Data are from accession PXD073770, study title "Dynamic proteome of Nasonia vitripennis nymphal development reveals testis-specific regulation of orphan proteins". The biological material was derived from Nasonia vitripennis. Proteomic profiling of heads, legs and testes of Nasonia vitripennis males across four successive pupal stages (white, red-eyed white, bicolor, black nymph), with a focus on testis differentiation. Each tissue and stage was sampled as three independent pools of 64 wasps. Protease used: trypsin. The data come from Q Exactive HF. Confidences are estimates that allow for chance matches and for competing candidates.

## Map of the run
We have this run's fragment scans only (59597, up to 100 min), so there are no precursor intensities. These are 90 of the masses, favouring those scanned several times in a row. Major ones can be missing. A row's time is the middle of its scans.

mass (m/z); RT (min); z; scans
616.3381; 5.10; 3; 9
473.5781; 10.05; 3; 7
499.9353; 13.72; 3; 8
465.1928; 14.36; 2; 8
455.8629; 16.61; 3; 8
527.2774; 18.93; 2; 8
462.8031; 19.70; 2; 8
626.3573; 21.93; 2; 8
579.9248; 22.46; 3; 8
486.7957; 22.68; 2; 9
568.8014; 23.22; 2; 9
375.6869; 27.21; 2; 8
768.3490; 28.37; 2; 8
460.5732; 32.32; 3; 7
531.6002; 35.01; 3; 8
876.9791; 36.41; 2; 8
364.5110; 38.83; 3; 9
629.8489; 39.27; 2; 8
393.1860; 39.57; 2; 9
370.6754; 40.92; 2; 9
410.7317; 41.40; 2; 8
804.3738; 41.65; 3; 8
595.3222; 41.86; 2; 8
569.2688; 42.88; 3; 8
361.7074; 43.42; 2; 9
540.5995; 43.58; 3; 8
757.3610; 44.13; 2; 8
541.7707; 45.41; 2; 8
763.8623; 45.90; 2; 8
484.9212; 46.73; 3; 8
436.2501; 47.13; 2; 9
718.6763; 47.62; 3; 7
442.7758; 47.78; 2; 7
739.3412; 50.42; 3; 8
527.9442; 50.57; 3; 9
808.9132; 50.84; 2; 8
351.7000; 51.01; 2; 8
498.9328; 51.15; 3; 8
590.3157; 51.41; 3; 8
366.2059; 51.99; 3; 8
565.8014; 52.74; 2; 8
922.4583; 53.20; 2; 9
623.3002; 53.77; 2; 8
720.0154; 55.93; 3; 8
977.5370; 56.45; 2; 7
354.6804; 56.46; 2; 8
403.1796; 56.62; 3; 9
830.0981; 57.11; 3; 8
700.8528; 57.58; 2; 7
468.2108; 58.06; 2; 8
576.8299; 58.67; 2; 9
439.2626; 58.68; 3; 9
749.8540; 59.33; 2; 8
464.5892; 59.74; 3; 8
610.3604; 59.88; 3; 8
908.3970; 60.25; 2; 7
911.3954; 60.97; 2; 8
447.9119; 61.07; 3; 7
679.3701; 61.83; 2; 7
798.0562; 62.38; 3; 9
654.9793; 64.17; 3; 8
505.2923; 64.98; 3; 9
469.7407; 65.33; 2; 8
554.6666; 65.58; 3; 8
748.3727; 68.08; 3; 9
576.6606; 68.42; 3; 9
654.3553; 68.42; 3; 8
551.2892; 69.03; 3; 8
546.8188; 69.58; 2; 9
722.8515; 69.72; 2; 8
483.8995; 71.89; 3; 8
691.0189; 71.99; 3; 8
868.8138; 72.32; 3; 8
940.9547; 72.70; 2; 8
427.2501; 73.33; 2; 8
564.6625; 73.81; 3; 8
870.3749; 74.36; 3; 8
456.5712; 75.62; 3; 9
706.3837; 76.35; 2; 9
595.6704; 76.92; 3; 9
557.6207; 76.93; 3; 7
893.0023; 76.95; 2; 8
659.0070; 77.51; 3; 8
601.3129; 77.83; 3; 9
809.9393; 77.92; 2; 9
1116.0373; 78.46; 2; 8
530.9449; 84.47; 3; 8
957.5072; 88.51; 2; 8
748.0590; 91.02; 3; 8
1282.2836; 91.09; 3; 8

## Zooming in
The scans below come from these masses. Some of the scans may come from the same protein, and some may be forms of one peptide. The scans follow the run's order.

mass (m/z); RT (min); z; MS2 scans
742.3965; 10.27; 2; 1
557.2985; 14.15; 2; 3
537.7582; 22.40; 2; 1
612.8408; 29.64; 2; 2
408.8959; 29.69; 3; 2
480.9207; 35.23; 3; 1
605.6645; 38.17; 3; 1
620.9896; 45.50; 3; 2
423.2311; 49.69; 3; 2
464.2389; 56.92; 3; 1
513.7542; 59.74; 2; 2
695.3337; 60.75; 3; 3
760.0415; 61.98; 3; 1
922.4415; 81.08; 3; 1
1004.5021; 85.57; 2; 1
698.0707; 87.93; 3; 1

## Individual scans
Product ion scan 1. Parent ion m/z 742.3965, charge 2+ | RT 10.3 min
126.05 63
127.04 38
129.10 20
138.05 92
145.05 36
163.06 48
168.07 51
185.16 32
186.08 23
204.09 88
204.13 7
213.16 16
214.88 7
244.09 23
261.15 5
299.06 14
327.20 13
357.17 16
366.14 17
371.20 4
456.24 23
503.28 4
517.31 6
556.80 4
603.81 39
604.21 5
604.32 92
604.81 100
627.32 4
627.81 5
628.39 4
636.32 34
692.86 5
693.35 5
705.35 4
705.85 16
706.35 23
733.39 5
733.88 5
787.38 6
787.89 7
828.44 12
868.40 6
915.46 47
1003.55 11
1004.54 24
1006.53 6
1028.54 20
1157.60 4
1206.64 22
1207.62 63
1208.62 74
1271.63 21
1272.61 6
Ions assigned: 261.15 y2, 517.31 y4, 371.20 y6^2+, 828.44 y7, 915.46 y8, 1028.54 y9, 1157.60 y10, 1271.63 y11, 636.32 y11^2+, 692.86 y12^2+, 213.16 b2, 327.20 b3, 456.24 b4, 129.10 y1-H2O, 627.32 y11-H2O^2+, 627.81 y11-NH3^2+, 603.81 b11-NH3^2+, 185.16 a2, 733.39 parent-H2O^2+, 733.88 parent-NH3^2+, 357.17 internal INE
Suggested sequence: VINEISSSHKQNK
Confidence in the match: secure, 99%

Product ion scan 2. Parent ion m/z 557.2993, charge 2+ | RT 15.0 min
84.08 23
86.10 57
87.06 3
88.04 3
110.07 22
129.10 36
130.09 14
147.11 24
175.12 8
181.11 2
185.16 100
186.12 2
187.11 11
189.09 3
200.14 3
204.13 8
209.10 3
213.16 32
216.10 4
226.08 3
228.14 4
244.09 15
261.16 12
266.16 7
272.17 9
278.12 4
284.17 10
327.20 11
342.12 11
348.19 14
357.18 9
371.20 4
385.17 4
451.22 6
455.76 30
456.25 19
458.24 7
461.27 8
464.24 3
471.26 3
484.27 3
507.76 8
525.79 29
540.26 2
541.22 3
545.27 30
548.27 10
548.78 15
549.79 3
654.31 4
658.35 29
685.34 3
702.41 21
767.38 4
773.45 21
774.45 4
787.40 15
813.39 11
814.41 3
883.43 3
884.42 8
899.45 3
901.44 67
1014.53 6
Compared with scan 1, the neutral mass is about 370.19 Da lighter. Recurring here: scan 1's b2, b3 and b4. Shifted by that mass: scan 1's y4 to 147.11 (y1 here), y7 to 458.24 (y4 here), y8 to 545.27 (y5 here), y9 to 658.35 (y6 here), y10 to 787.40 (y7 here).
Ions assigned: 147.11 y1, 284.17 y2, 371.20 y3, 458.24 y4, 545.27 y5, 658.35 y6, 787.40 y7, 901.44 y8, 451.22 y8^2+, 1014.53 y9, 507.76 y9^2+, 213.16 b2, 327.20 b3, 456.25 b4, 129.10 y1-H2O, 130.09 y1-NH3, 266.16 y2-H2O, 883.43 y8-H2O, 884.42 y8-NH3, 813.39 b8-NH3, 185.16 a2, 548.78 parent-NH3^2+, 200.14 internal IN-CO, 216.10 internal NE-CO, 226.08 internal NE-H2O, 228.14 internal IN, 244.09 internal NE, 357.18 internal INE, 84.08 immonium K-NH3, 86.10 immonium L/I, 87.06 immonium N, 110.07 immonium H
Suggested sequence: VINEISSSHK
Confidence in the match: secure, 99%

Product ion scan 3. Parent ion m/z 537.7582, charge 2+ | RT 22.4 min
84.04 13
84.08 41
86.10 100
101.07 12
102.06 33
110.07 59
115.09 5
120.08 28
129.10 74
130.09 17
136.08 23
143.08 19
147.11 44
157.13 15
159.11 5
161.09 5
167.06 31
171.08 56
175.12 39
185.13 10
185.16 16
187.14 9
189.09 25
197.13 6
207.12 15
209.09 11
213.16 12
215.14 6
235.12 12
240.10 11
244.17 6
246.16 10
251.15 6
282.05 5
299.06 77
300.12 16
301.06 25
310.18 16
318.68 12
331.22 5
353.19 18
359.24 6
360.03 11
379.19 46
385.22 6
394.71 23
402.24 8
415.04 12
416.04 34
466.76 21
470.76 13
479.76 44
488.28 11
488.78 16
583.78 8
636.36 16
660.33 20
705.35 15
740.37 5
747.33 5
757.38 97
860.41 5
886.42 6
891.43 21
Ions assigned: 175.12 y1, 246.16 y2, 359.24 y3, 488.28 y4, 660.33 y6, 757.38 y7, 379.19 y7^2+, 886.42 y8, 189.09 b2, 171.08 b2-H2O, 300.12 b3-H2O, 161.09 a2, 84.04 immonium E-H2O, 86.10 immonium L/I, 102.06 immonium E
Suggested sequence: STEPGDEIAR
Confidence in the match: secure, 99%

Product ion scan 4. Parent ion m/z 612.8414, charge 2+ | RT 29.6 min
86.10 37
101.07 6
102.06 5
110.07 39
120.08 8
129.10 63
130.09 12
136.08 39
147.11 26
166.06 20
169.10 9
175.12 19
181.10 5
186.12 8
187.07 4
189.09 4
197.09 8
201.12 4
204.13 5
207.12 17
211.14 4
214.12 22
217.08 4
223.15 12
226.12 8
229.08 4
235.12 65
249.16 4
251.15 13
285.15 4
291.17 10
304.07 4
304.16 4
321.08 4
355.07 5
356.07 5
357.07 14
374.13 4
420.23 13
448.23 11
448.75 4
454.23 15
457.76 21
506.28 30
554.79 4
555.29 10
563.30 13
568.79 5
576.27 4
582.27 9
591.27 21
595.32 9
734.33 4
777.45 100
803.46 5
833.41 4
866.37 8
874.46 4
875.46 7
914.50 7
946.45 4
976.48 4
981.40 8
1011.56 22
Ions assigned: 147.11 y1, 204.13 y2, 291.17 y3, 454.23 y4, 777.45 y7, 914.50 y8, 457.76 y8^2+, 1011.56 y9, 506.28 y9^2+, 563.30 y10^2+, 214.12 b2, 448.23 b4, 129.10 y1-H2O, 130.09 y1-NH3, 448.75 y8-H2O^2+, 554.79 y10-NH3^2+, 197.09 b2-NH3, 186.12 a2, 420.23 a4, 207.12 internal PH-CO, 211.14 internal PL, 235.12 internal PH, 86.10 immonium L/I, 110.07 immonium H, 136.08 immonium Y
Suggested sequence: VNPHPLIYSGK
Confidence in the match: secure, 99%

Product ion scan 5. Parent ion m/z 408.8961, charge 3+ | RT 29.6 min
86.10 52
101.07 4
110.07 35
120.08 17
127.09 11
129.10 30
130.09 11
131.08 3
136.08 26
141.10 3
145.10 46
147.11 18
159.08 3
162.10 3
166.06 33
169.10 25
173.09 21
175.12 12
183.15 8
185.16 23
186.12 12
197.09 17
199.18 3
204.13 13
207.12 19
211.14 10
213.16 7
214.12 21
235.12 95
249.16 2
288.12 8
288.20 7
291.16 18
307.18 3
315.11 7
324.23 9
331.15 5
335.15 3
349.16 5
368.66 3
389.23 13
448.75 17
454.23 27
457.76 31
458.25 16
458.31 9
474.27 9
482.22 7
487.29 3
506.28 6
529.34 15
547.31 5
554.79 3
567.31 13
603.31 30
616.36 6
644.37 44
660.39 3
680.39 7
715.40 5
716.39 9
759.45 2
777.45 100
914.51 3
Same neutral mass as scan 4, at another charge and at about the same time. The peaks in common include scan 4's y1, y2, y3, y4, y7, y8, y8^2+ and y9^2+.
Ions assigned: 147.11 y1, 204.13 y2, 291.16 y3, 454.23 y4, 567.31 y5, 680.39 y6, 777.45 y7, 389.23 y7^2+, 914.51 y8, 457.76 y8^2+, 506.28 y9^2+, 214.12 b2, 129.10 y1-H2O, 130.09 y1-NH3, 448.75 y8-H2O^2+, 554.79 y10-NH3^2+, 197.09 b2-NH3, 186.12 a2, 183.15 internal PL-CO, 207.12 internal PH-CO, 211.14 internal PL, 235.12 internal PH, 324.23 internal PLI, 349.16 internal NPH, 487.29 internal PLIY, 86.10 immonium L/I, 110.07 immonium H, 136.08 immonium Y
Suggested sequence: VNPHPLIYSGK
Confidence in the match: secure, 99%
Probable second peptide in the scan: TADAGILR (2+, m/z 408.73): 173.09 b2, 175.12 y1, 288.12 b3, 288.20 y2, 458.31 y4, 529.34 y5, 644.37 y6, 715.40 y7

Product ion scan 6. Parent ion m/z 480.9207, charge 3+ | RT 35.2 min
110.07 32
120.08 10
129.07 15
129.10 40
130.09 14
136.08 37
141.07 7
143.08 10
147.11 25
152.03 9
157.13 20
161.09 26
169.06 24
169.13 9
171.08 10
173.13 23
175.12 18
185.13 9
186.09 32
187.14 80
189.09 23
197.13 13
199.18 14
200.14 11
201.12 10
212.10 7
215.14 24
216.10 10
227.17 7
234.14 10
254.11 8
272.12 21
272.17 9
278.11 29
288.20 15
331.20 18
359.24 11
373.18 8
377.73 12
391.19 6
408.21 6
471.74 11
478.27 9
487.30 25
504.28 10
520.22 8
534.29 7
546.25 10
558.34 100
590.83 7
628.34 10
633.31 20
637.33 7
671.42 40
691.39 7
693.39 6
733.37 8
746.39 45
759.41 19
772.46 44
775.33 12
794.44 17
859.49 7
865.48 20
Ions assigned: 147.11 y1, 234.14 y2, 331.20 y3, 478.27 y4, 693.39 y6, 794.44 y7, 865.48 y8, 628.34 y11^2+, 186.09 b2, 129.10 y1-H2O, 130.09 y1-NH3, 169.06 b2-NH3, 120.08 immonium F, 136.08 immonium Y
Suggested sequence: GQYNLATSKFPSK
Confidence in the match: secure, 99%
Probable second peptide in the scan: TSTIAQALR (2+, m/z 480.78): 175.12 y1, 189.09 b2, 288.20 y2, 359.24 y3, 487.30 y4, 558.34 y5, 671.42 y6, 772.46 y7

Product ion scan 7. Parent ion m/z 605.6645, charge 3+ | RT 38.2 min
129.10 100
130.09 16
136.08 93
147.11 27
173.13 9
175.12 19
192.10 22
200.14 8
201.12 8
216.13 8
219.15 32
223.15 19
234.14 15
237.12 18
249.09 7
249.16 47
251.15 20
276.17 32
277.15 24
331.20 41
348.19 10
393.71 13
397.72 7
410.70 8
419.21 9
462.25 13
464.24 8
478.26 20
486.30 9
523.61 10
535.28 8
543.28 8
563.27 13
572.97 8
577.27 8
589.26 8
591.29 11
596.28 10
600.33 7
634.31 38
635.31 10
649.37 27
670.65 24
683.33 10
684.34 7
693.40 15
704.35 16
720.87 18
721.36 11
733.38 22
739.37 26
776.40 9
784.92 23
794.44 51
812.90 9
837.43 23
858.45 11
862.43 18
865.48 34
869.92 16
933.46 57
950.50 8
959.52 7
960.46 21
Against scan 6, this peptide measures about 374.23 Da heavier. Recurring here: scan 6's y1, y2, y3, y4, y6, y7 and y8.
Ions assigned: 147.11 y1, 234.14 y2, 331.20 y3, 478.26 y4, 693.40 y6, 794.44 y7, 397.72 y7^2+, 865.48 y8, 720.87 y13^2+, 784.92 y14^2+, 523.61 y14^3+, 858.45 y15^2+, 837.43 b7, 419.21 b7^2+, 950.50 b8, 129.10 y1-H2O, 130.09 y1-NH3, 216.13 y2-H2O, 776.40 y14-NH3^2+, 410.70 b7-NH3^2+, 219.15 a2, 136.08 immonium Y
Suggested sequence: VFKGQYNLATSKFPSK
Confidence in the match: secure, 99%
Probable second peptide in the scan: YLAEVATGETR (2+, m/z 605.31): 175.12 y1, 276.17 y2, 277.15 b2, 348.19 b3, 563.27 y5, 634.31 y6, 733.38 y7, 862.43 y8, 933.46 y9

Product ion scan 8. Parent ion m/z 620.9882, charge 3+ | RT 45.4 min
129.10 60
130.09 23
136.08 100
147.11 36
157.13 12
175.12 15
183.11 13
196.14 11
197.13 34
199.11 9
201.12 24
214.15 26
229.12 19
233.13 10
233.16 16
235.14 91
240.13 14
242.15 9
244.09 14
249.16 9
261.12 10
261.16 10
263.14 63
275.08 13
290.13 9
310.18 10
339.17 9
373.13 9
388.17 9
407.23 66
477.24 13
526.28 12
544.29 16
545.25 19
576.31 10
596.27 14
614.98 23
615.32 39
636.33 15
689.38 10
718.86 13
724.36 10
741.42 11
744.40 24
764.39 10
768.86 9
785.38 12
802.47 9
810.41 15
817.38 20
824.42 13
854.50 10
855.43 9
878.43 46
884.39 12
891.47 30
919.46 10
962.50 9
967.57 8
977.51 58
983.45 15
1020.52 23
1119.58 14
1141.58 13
Ions assigned: 147.11 y1, 310.18 y2, 407.23 y3, 544.29 y4, 744.40 y6, 891.47 y7, 1020.52 y8, 1119.58 y9, 810.41 y13^2+, 242.15 b2, 129.10 y1-H2O, 130.09 y1-NH3, 526.28 y4-H2O, 339.17 b3-NH3, 596.27 b5-H2O, 724.36 b6-H2O, 824.42 b7-NH3, 718.86 b12-H2O^2+, 214.15 a2, 614.98 parent-H2O^3+, 615.32 parent-NH3^3+, 373.13 internal NEE, 136.08 immonium Y
Suggested sequence: QLNEEKVEFSIHPYK
Confidence in the match: secure, 99%
Probable second peptide in the scan: VYVNQDQFVK (2+, m/z 620.33): 263.14 b2, 636.33 y5, 764.39 y6, 878.43 y7, 977.51 y8

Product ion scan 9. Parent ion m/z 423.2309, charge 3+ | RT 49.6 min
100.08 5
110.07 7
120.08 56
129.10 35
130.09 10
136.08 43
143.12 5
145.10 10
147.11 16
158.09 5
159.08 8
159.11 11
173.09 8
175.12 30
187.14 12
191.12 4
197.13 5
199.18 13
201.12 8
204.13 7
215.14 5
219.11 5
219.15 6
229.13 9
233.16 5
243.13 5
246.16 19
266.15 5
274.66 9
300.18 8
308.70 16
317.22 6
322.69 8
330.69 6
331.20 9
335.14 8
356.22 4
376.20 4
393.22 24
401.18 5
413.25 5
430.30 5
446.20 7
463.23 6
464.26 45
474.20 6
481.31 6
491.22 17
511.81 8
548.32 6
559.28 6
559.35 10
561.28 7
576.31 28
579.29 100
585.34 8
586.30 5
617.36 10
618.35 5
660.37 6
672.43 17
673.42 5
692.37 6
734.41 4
Ions assigned: 175.12 y1, 246.16 y2, 393.22 y3, 464.26 y4, 579.29 y5, 692.37 y6, 413.25 b4, 576.31 b5, 158.09 y1-NH3, 229.13 y2-NH3, 376.20 y3-NH3, 561.28 y5-H2O, 548.32 a5, 191.12 internal AF-CO, 219.11 internal AF, 335.14 internal GNY, 463.23 internal KGNY, 120.08 immonium F, 136.08 immonium Y
Suggested sequence: IKGNYLDAFAR
Confidence in the match: secure, 99%

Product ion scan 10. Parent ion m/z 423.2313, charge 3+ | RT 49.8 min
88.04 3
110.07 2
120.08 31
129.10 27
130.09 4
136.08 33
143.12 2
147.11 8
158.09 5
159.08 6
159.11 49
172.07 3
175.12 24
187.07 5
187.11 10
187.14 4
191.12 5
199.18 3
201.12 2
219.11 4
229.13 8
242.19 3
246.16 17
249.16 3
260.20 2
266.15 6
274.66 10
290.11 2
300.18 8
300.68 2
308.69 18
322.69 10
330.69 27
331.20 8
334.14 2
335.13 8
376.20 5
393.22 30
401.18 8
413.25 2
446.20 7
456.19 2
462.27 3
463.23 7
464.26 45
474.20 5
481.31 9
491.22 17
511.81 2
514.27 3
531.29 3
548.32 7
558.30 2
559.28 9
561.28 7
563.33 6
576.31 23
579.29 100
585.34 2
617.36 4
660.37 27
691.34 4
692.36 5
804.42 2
Same precursor as scan 9 and at about the same time. Recurring here: that scan's b4, b5, y1, y2, y3, y4 and y5.
Ions assigned: 175.12 y1, 246.16 y2, 393.22 y3, 464.26 y4, 579.29 y5, 242.19 b2, 413.25 b4, 576.31 b5, 804.42 b7, 158.09 y1-NH3, 229.13 y2-NH3, 376.20 y3-NH3, 561.28 y5-H2O, 558.30 b5-H2O, 559.28 b5-NH3, 548.32 a5, 159.08 internal DA-CO, 172.07 internal GN, 187.07 internal DA, 191.12 internal AF-CO, 219.11 internal AF, 334.14 internal DAF, 335.13 internal GNY, 463.23 internal KGNY, 88.04 immonium D, 120.08 immonium F, 136.08 immonium Y
Suggested sequence: IKGNYLDAFAR
Confidence in the match: secure, 98%

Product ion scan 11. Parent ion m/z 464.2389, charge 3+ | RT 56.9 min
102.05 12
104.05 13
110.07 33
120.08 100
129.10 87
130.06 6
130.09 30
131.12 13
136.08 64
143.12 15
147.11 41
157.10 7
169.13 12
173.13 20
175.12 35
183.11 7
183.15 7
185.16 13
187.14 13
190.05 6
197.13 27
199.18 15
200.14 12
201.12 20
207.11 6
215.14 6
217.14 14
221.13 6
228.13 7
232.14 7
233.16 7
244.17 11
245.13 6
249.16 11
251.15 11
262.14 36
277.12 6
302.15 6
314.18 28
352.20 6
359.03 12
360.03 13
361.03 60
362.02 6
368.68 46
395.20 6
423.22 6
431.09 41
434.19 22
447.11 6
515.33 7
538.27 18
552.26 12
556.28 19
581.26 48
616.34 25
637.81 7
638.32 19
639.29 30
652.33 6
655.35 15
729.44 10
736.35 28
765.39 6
Ions assigned: 147.11 y1, 423.22 y3, 552.26 y4, 639.29 y5, 736.35 y6, 368.68 y6^2+, 215.14 b2, 352.20 b3, 556.28 b5, 655.35 b6, 129.10 y1-H2O, 130.09 y1-NH3, 130.06 y2-NH3^2+, 197.13 b2-H2O, 538.27 b5-H2O, 187.14 a2, 102.05 immonium E, 110.07 immonium H, 120.08 immonium F
Suggested sequence: TLHFGVPSEFEK
Confidence in the match: secure, 99%

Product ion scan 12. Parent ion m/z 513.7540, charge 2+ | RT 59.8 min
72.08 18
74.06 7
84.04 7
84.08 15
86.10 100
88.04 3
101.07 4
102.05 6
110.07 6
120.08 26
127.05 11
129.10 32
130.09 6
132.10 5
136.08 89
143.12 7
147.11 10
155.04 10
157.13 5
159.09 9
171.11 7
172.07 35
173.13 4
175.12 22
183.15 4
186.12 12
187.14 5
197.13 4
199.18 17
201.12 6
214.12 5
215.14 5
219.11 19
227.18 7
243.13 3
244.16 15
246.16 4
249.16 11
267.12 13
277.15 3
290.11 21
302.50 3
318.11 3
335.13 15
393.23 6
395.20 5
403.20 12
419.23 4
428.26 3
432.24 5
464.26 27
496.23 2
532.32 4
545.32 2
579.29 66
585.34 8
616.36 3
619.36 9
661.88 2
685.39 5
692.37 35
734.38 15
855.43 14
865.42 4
Against scan 9, this peptide measures about 241.18 Da lighter. Recurring here: that scan's y1, y2, y3, y4, y5 and y6. Shifted by that mass: that scan's b4 to 172.07 (b2 here), b5 to 335.13 (b3 here).
Ions assigned: 175.12 y1, 246.16 y2, 393.23 y3, 464.26 y4, 579.29 y5, 692.37 y6, 855.43 y7, 172.07 b2, 335.13 b3, 155.04 b2-NH3, 318.11 b3-NH3, 219.11 internal AF, 249.16 internal YL-CO, 277.15 internal YL, 86.10 immonium L/I, 88.04 immonium D, 120.08 immonium F, 136.08 immonium Y
Suggested sequence: GNYLDAFAR
Confidence in the match: secure, 99%

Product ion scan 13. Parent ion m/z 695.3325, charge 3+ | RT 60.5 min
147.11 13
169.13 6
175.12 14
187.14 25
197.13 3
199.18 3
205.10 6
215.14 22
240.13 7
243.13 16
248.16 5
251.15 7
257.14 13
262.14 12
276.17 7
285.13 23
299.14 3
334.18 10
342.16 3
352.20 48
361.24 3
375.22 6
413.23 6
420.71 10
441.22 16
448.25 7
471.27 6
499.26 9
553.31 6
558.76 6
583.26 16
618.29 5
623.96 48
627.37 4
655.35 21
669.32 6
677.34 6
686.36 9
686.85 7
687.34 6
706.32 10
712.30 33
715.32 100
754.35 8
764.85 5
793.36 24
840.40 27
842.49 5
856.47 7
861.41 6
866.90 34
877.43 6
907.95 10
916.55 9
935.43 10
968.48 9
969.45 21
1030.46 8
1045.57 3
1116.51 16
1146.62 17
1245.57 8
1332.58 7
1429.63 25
Relative to scan 11, this peptide measures about 693.28 Da heavier. Recurring here: scan 11's b2, b3 and b6. Moved by the same mass: scan 11's y1 to 840.40 (y6 here), y3 to 1116.51 (y8 here), y4 to 1245.57 (y9 here), y5 to 1332.58 (y10 here), y6 to 1429.63 (y11 here).
Ions assigned: 175.12 y1, 276.17 y2, 583.26 y4, 712.30 y5, 840.40 y6, 420.71 y6^2+, 969.45 y7, 1116.51 y8, 558.76 y8^2+, 1245.57 y9, 1332.58 y10, 1429.63 y11, 715.32 y11^2+, 764.85 y12^2+, 793.36 y13^2+, 866.90 y14^2+, 935.43 y15^2+, 623.96 y15^3+, 215.14 b2, 352.20 b3, 499.26 b4, 655.35 b6, 968.48 b9, 686.85 b12^2+, 706.32 y11-H2O^2+, 197.13 b2-H2O, 334.18 b3-H2O, 187.14 a2, 205.10 internal FG, 251.15 internal LH, 257.14 internal HF-CO, 285.13 internal HF, 342.16 internal HFG, 441.22 internal HFGV
Suggested sequence: TLHFGVPSEFEKEC(+57.02)FTR
Confidence in the match: secure, 99%

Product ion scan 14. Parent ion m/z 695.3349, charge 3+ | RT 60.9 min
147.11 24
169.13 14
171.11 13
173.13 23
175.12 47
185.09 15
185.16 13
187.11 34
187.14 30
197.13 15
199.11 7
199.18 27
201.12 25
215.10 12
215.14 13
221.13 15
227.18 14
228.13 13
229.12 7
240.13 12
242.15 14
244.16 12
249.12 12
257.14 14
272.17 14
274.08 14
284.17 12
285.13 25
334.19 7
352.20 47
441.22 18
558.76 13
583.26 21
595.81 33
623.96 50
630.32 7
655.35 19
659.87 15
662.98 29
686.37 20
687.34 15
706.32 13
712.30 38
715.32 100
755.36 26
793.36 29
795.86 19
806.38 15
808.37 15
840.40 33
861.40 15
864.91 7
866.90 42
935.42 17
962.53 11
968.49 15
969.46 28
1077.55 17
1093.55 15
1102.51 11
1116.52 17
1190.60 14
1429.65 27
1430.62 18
The same precursor as scan 13 and at about the same time. The peaks in common include scan 13's y8, y8^2+, y11, y11^2+, y13^2+, y14^2+, y15^2+ and y15^3+.
Ions assigned: 175.12 y1, 583.26 y4, 712.30 y5, 840.40 y6, 969.46 y7, 1116.52 y8, 558.76 y8^2+, 1429.65 y11, 715.32 y11^2+, 793.36 y13^2+, 866.90 y14^2+, 935.42 y15^2+, 623.96 y15^3+, 215.14 b2, 352.20 b3, 655.35 b6, 968.49 b9, 706.32 y11-H2O^2+, 197.13 b2-H2O, 334.19 b3-H2O, 187.14 a2, 185.09 internal PS, 221.13 internal FT-CO, 249.12 internal FT, 257.14 internal HF-CO, 285.13 internal HF, 441.22 internal HFGV
Suggested sequence: TLHFGVPSEFEKEC(+57.02)FTR
Confidence in the match: secure, 99%

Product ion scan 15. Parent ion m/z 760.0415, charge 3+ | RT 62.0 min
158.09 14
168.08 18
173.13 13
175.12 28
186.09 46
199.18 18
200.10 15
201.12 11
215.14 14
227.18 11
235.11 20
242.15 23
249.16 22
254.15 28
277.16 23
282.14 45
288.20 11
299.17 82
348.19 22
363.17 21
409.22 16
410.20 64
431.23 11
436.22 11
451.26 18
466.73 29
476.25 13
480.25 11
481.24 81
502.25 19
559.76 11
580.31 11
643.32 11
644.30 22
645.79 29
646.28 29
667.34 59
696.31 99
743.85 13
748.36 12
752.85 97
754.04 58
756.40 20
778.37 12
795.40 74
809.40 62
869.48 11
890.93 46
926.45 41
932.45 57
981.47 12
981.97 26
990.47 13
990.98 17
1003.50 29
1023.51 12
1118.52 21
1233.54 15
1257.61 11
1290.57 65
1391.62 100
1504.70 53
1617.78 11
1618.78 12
Ions assigned: 175.12 y1, 288.20 y2, 451.26 y3, 580.31 y4, 667.34 y5, 795.40 y6, 932.45 y7, 466.73 y7^2+, 1003.50 y8, 502.25 y8^2+, 1118.52 y9, 559.76 y9^2+, 1233.54 y10, 1290.57 y11, 645.79 y11^2+, 1391.62 y12, 696.31 y12^2+, 1504.70 y13, 752.85 y13^2+, 1617.78 y14, 809.40 y14^2+, 890.93 y15^2+, 926.45 y16^2+, 990.47 y17^2+, 186.09 b2, 299.17 b3, 778.37 y6-NH3, 743.85 y13-H2O^2+, 981.47 y17-H2O^2+, 981.97 y17-NH3^2+, 168.08 b2-H2O, 282.14 b3-NH3, 409.22 b4-H2O, 410.20 b4-NH3, 480.25 b5-H2O, 481.24 b5-NH3, 643.32 b6-H2O, 644.30 b6-NH3, 756.40 b7-H2O, 869.48 b8-H2O, 1257.61 b12-H2O, 158.09 a2, 754.04 parent-H2O^3+, 199.18 internal II-CO, 200.10 internal QA, 215.14 internal IT, 227.18 internal II, 235.11 internal AY, 242.15 internal IQ, 249.16 internal YI-CO, 277.16 internal YI, 348.19 internal AYI, 363.17 internal QAY, 476.25 internal IQAY, 646.28 y11^2+ isotope, 1618.78 y14 isotope
Suggested sequence: QGIQAYIITGDDAHQSEYIR
Confidence in the match: secure, 99%

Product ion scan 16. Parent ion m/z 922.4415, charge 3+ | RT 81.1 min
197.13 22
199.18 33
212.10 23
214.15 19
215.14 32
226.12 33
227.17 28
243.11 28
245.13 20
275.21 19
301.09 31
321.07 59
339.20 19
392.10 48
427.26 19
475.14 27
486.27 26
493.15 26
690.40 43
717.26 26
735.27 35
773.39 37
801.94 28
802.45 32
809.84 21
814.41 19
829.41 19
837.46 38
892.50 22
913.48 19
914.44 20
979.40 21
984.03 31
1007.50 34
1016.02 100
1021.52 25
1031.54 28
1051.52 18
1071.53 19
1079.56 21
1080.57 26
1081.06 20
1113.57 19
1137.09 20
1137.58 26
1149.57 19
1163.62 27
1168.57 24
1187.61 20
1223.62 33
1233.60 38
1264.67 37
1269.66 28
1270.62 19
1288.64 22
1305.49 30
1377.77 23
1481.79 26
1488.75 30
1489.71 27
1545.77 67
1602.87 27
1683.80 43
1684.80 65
Ions assigned: 275.21 y2, 1488.75 y12, 1545.77 y13, 773.39 y13^2+, 1016.02 y17^2+, 1137.09 y19^2+, 1187.61 y20^2+, 321.07 b2, 392.10 b3, 493.15 b4, 735.27 b6, 979.40 b8, 984.03 y17-CH4SO^2+, 1007.50 y17-NH3^2+, 1071.53 y18-H2O^2+, 475.14 b4-H2O, 717.26 b6-H2O, 486.27 internal PFLQ
Suggested sequence: C(+57.02)C(+57.02)ATLEPFLQGPENNEALM(+15.99)WLKK
Confidence in the match: probable, 90%

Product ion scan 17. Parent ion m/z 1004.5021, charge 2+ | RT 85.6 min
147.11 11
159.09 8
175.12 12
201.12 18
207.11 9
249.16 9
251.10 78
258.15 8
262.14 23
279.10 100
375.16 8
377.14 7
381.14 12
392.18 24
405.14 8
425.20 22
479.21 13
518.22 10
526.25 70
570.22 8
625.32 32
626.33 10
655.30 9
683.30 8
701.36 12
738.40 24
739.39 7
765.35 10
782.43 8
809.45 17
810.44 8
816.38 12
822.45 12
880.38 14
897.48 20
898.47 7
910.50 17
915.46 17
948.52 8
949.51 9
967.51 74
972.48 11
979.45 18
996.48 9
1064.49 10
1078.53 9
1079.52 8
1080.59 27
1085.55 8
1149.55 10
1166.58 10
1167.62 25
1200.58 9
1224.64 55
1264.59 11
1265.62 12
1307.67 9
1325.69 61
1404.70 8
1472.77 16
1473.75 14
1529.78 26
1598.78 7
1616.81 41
Ions assigned: 147.11 y1, 262.14 y2, 425.20 y3, 526.25 y4, 625.32 y5, 738.40 y6, 967.51 y9, 1080.59 y10, 1167.62 y11, 1224.64 y12, 1325.69 y13, 1472.77 y14, 1529.78 y15, 1616.81 y16, 279.10 b2, 392.18 b3, 479.21 b4, 683.30 b6, 1307.67 y13-H2O, 251.10 a2, 201.12 internal IS
Suggested sequence: DYISGFTGSLGTALVTYDK
Confidence in the match: secure, 99%

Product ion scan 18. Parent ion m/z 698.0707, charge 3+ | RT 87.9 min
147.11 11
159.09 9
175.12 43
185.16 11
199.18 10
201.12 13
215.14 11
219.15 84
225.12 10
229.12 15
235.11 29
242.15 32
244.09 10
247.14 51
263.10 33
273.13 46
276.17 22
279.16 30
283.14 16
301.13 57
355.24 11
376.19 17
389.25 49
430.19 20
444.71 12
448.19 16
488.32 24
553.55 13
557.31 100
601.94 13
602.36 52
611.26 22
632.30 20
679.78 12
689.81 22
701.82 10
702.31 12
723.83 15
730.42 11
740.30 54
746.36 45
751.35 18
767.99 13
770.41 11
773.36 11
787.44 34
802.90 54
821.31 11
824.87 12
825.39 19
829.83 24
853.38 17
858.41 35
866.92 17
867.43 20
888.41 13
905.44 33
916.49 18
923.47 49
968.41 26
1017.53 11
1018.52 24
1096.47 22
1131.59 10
Ions assigned: nothing assigned
Suggested sequence: not identified

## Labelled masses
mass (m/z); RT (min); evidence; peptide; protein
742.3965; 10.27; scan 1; VINEISSSHKQNK; Xaa-Pro aminopeptidase ApepP (A0A7M7G1Z4)
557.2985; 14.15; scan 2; VINEISSSHK; Xaa-Pro aminopeptidase ApepP (A0A7M7G1Z4)
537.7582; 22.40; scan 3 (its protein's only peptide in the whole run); STEPGDEIAR; Nuclear pore protein (A0A7M7G7Q7) (rests on one peptide)
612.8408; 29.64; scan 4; VNPHPLIYSGK; Xaa-Pro aminopeptidase ApepP (A0A7M7G1Z4)
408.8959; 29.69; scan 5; VNPHPLIYSGK; Xaa-Pro aminopeptidase ApepP (A0A7M7G1Z4)
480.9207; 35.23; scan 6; GQYNLATSKFPSK; Xaa-Pro aminopeptidase ApepP (A0A7M7G1Z4)
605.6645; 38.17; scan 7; VFKGQYNLATSKFPSK; Xaa-Pro aminopeptidase ApepP (A0A7M7G1Z4)
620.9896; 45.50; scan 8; QLNEEKVEFSIHPYK; Xaa-Pro aminopeptidase ApepP (A0A7M7G1Z4)
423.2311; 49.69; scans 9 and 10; IKGNYLDAFAR; Xaa-Pro aminopeptidase ApepP (A0A7M7G1Z4)
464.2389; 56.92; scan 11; TLHFGVPSEFEK; Xaa-Pro aminopeptidase ApepP (A0A7M7G1Z4)
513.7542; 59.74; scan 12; GNYLDAFAR; Xaa-Pro aminopeptidase ApepP (A0A7M7G1Z4)
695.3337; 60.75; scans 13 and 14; TLHFGVPSEFEKEC(+57.02)FTR; Xaa-Pro aminopeptidase ApepP (A0A7M7G1Z4)
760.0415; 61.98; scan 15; QGIQAYIITGDDAHQSEYIR; Xaa-Pro aminopeptidase ApepP (A0A7M7G1Z4)
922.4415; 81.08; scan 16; C(+57.02)C(+57.02)ATLEPFLQGPENNEALM(+15.99)WLKK; Xaa-Pro aminopeptidase ApepP (A0A7M7G1Z4)
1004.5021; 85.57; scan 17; DYISGFTGSLGTALVTYDK; Xaa-Pro aminopeptidase ApepP (A0A7M7G1Z4)
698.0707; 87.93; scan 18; no label; -

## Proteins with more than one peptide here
- Scans 1, 2, 4, 5, 6, 7, 8, 9, 10, 11, 12, 13, 14, 15, 16 and 17: 13 peptides of Xaa-Pro aminopeptidase ApepP (100115136, A0A7M7G1Z4). These scans cover residues 24-43, 50-68, 168-178, 251-265, 270-282, 425-468 and 588-610 of its 617 residues.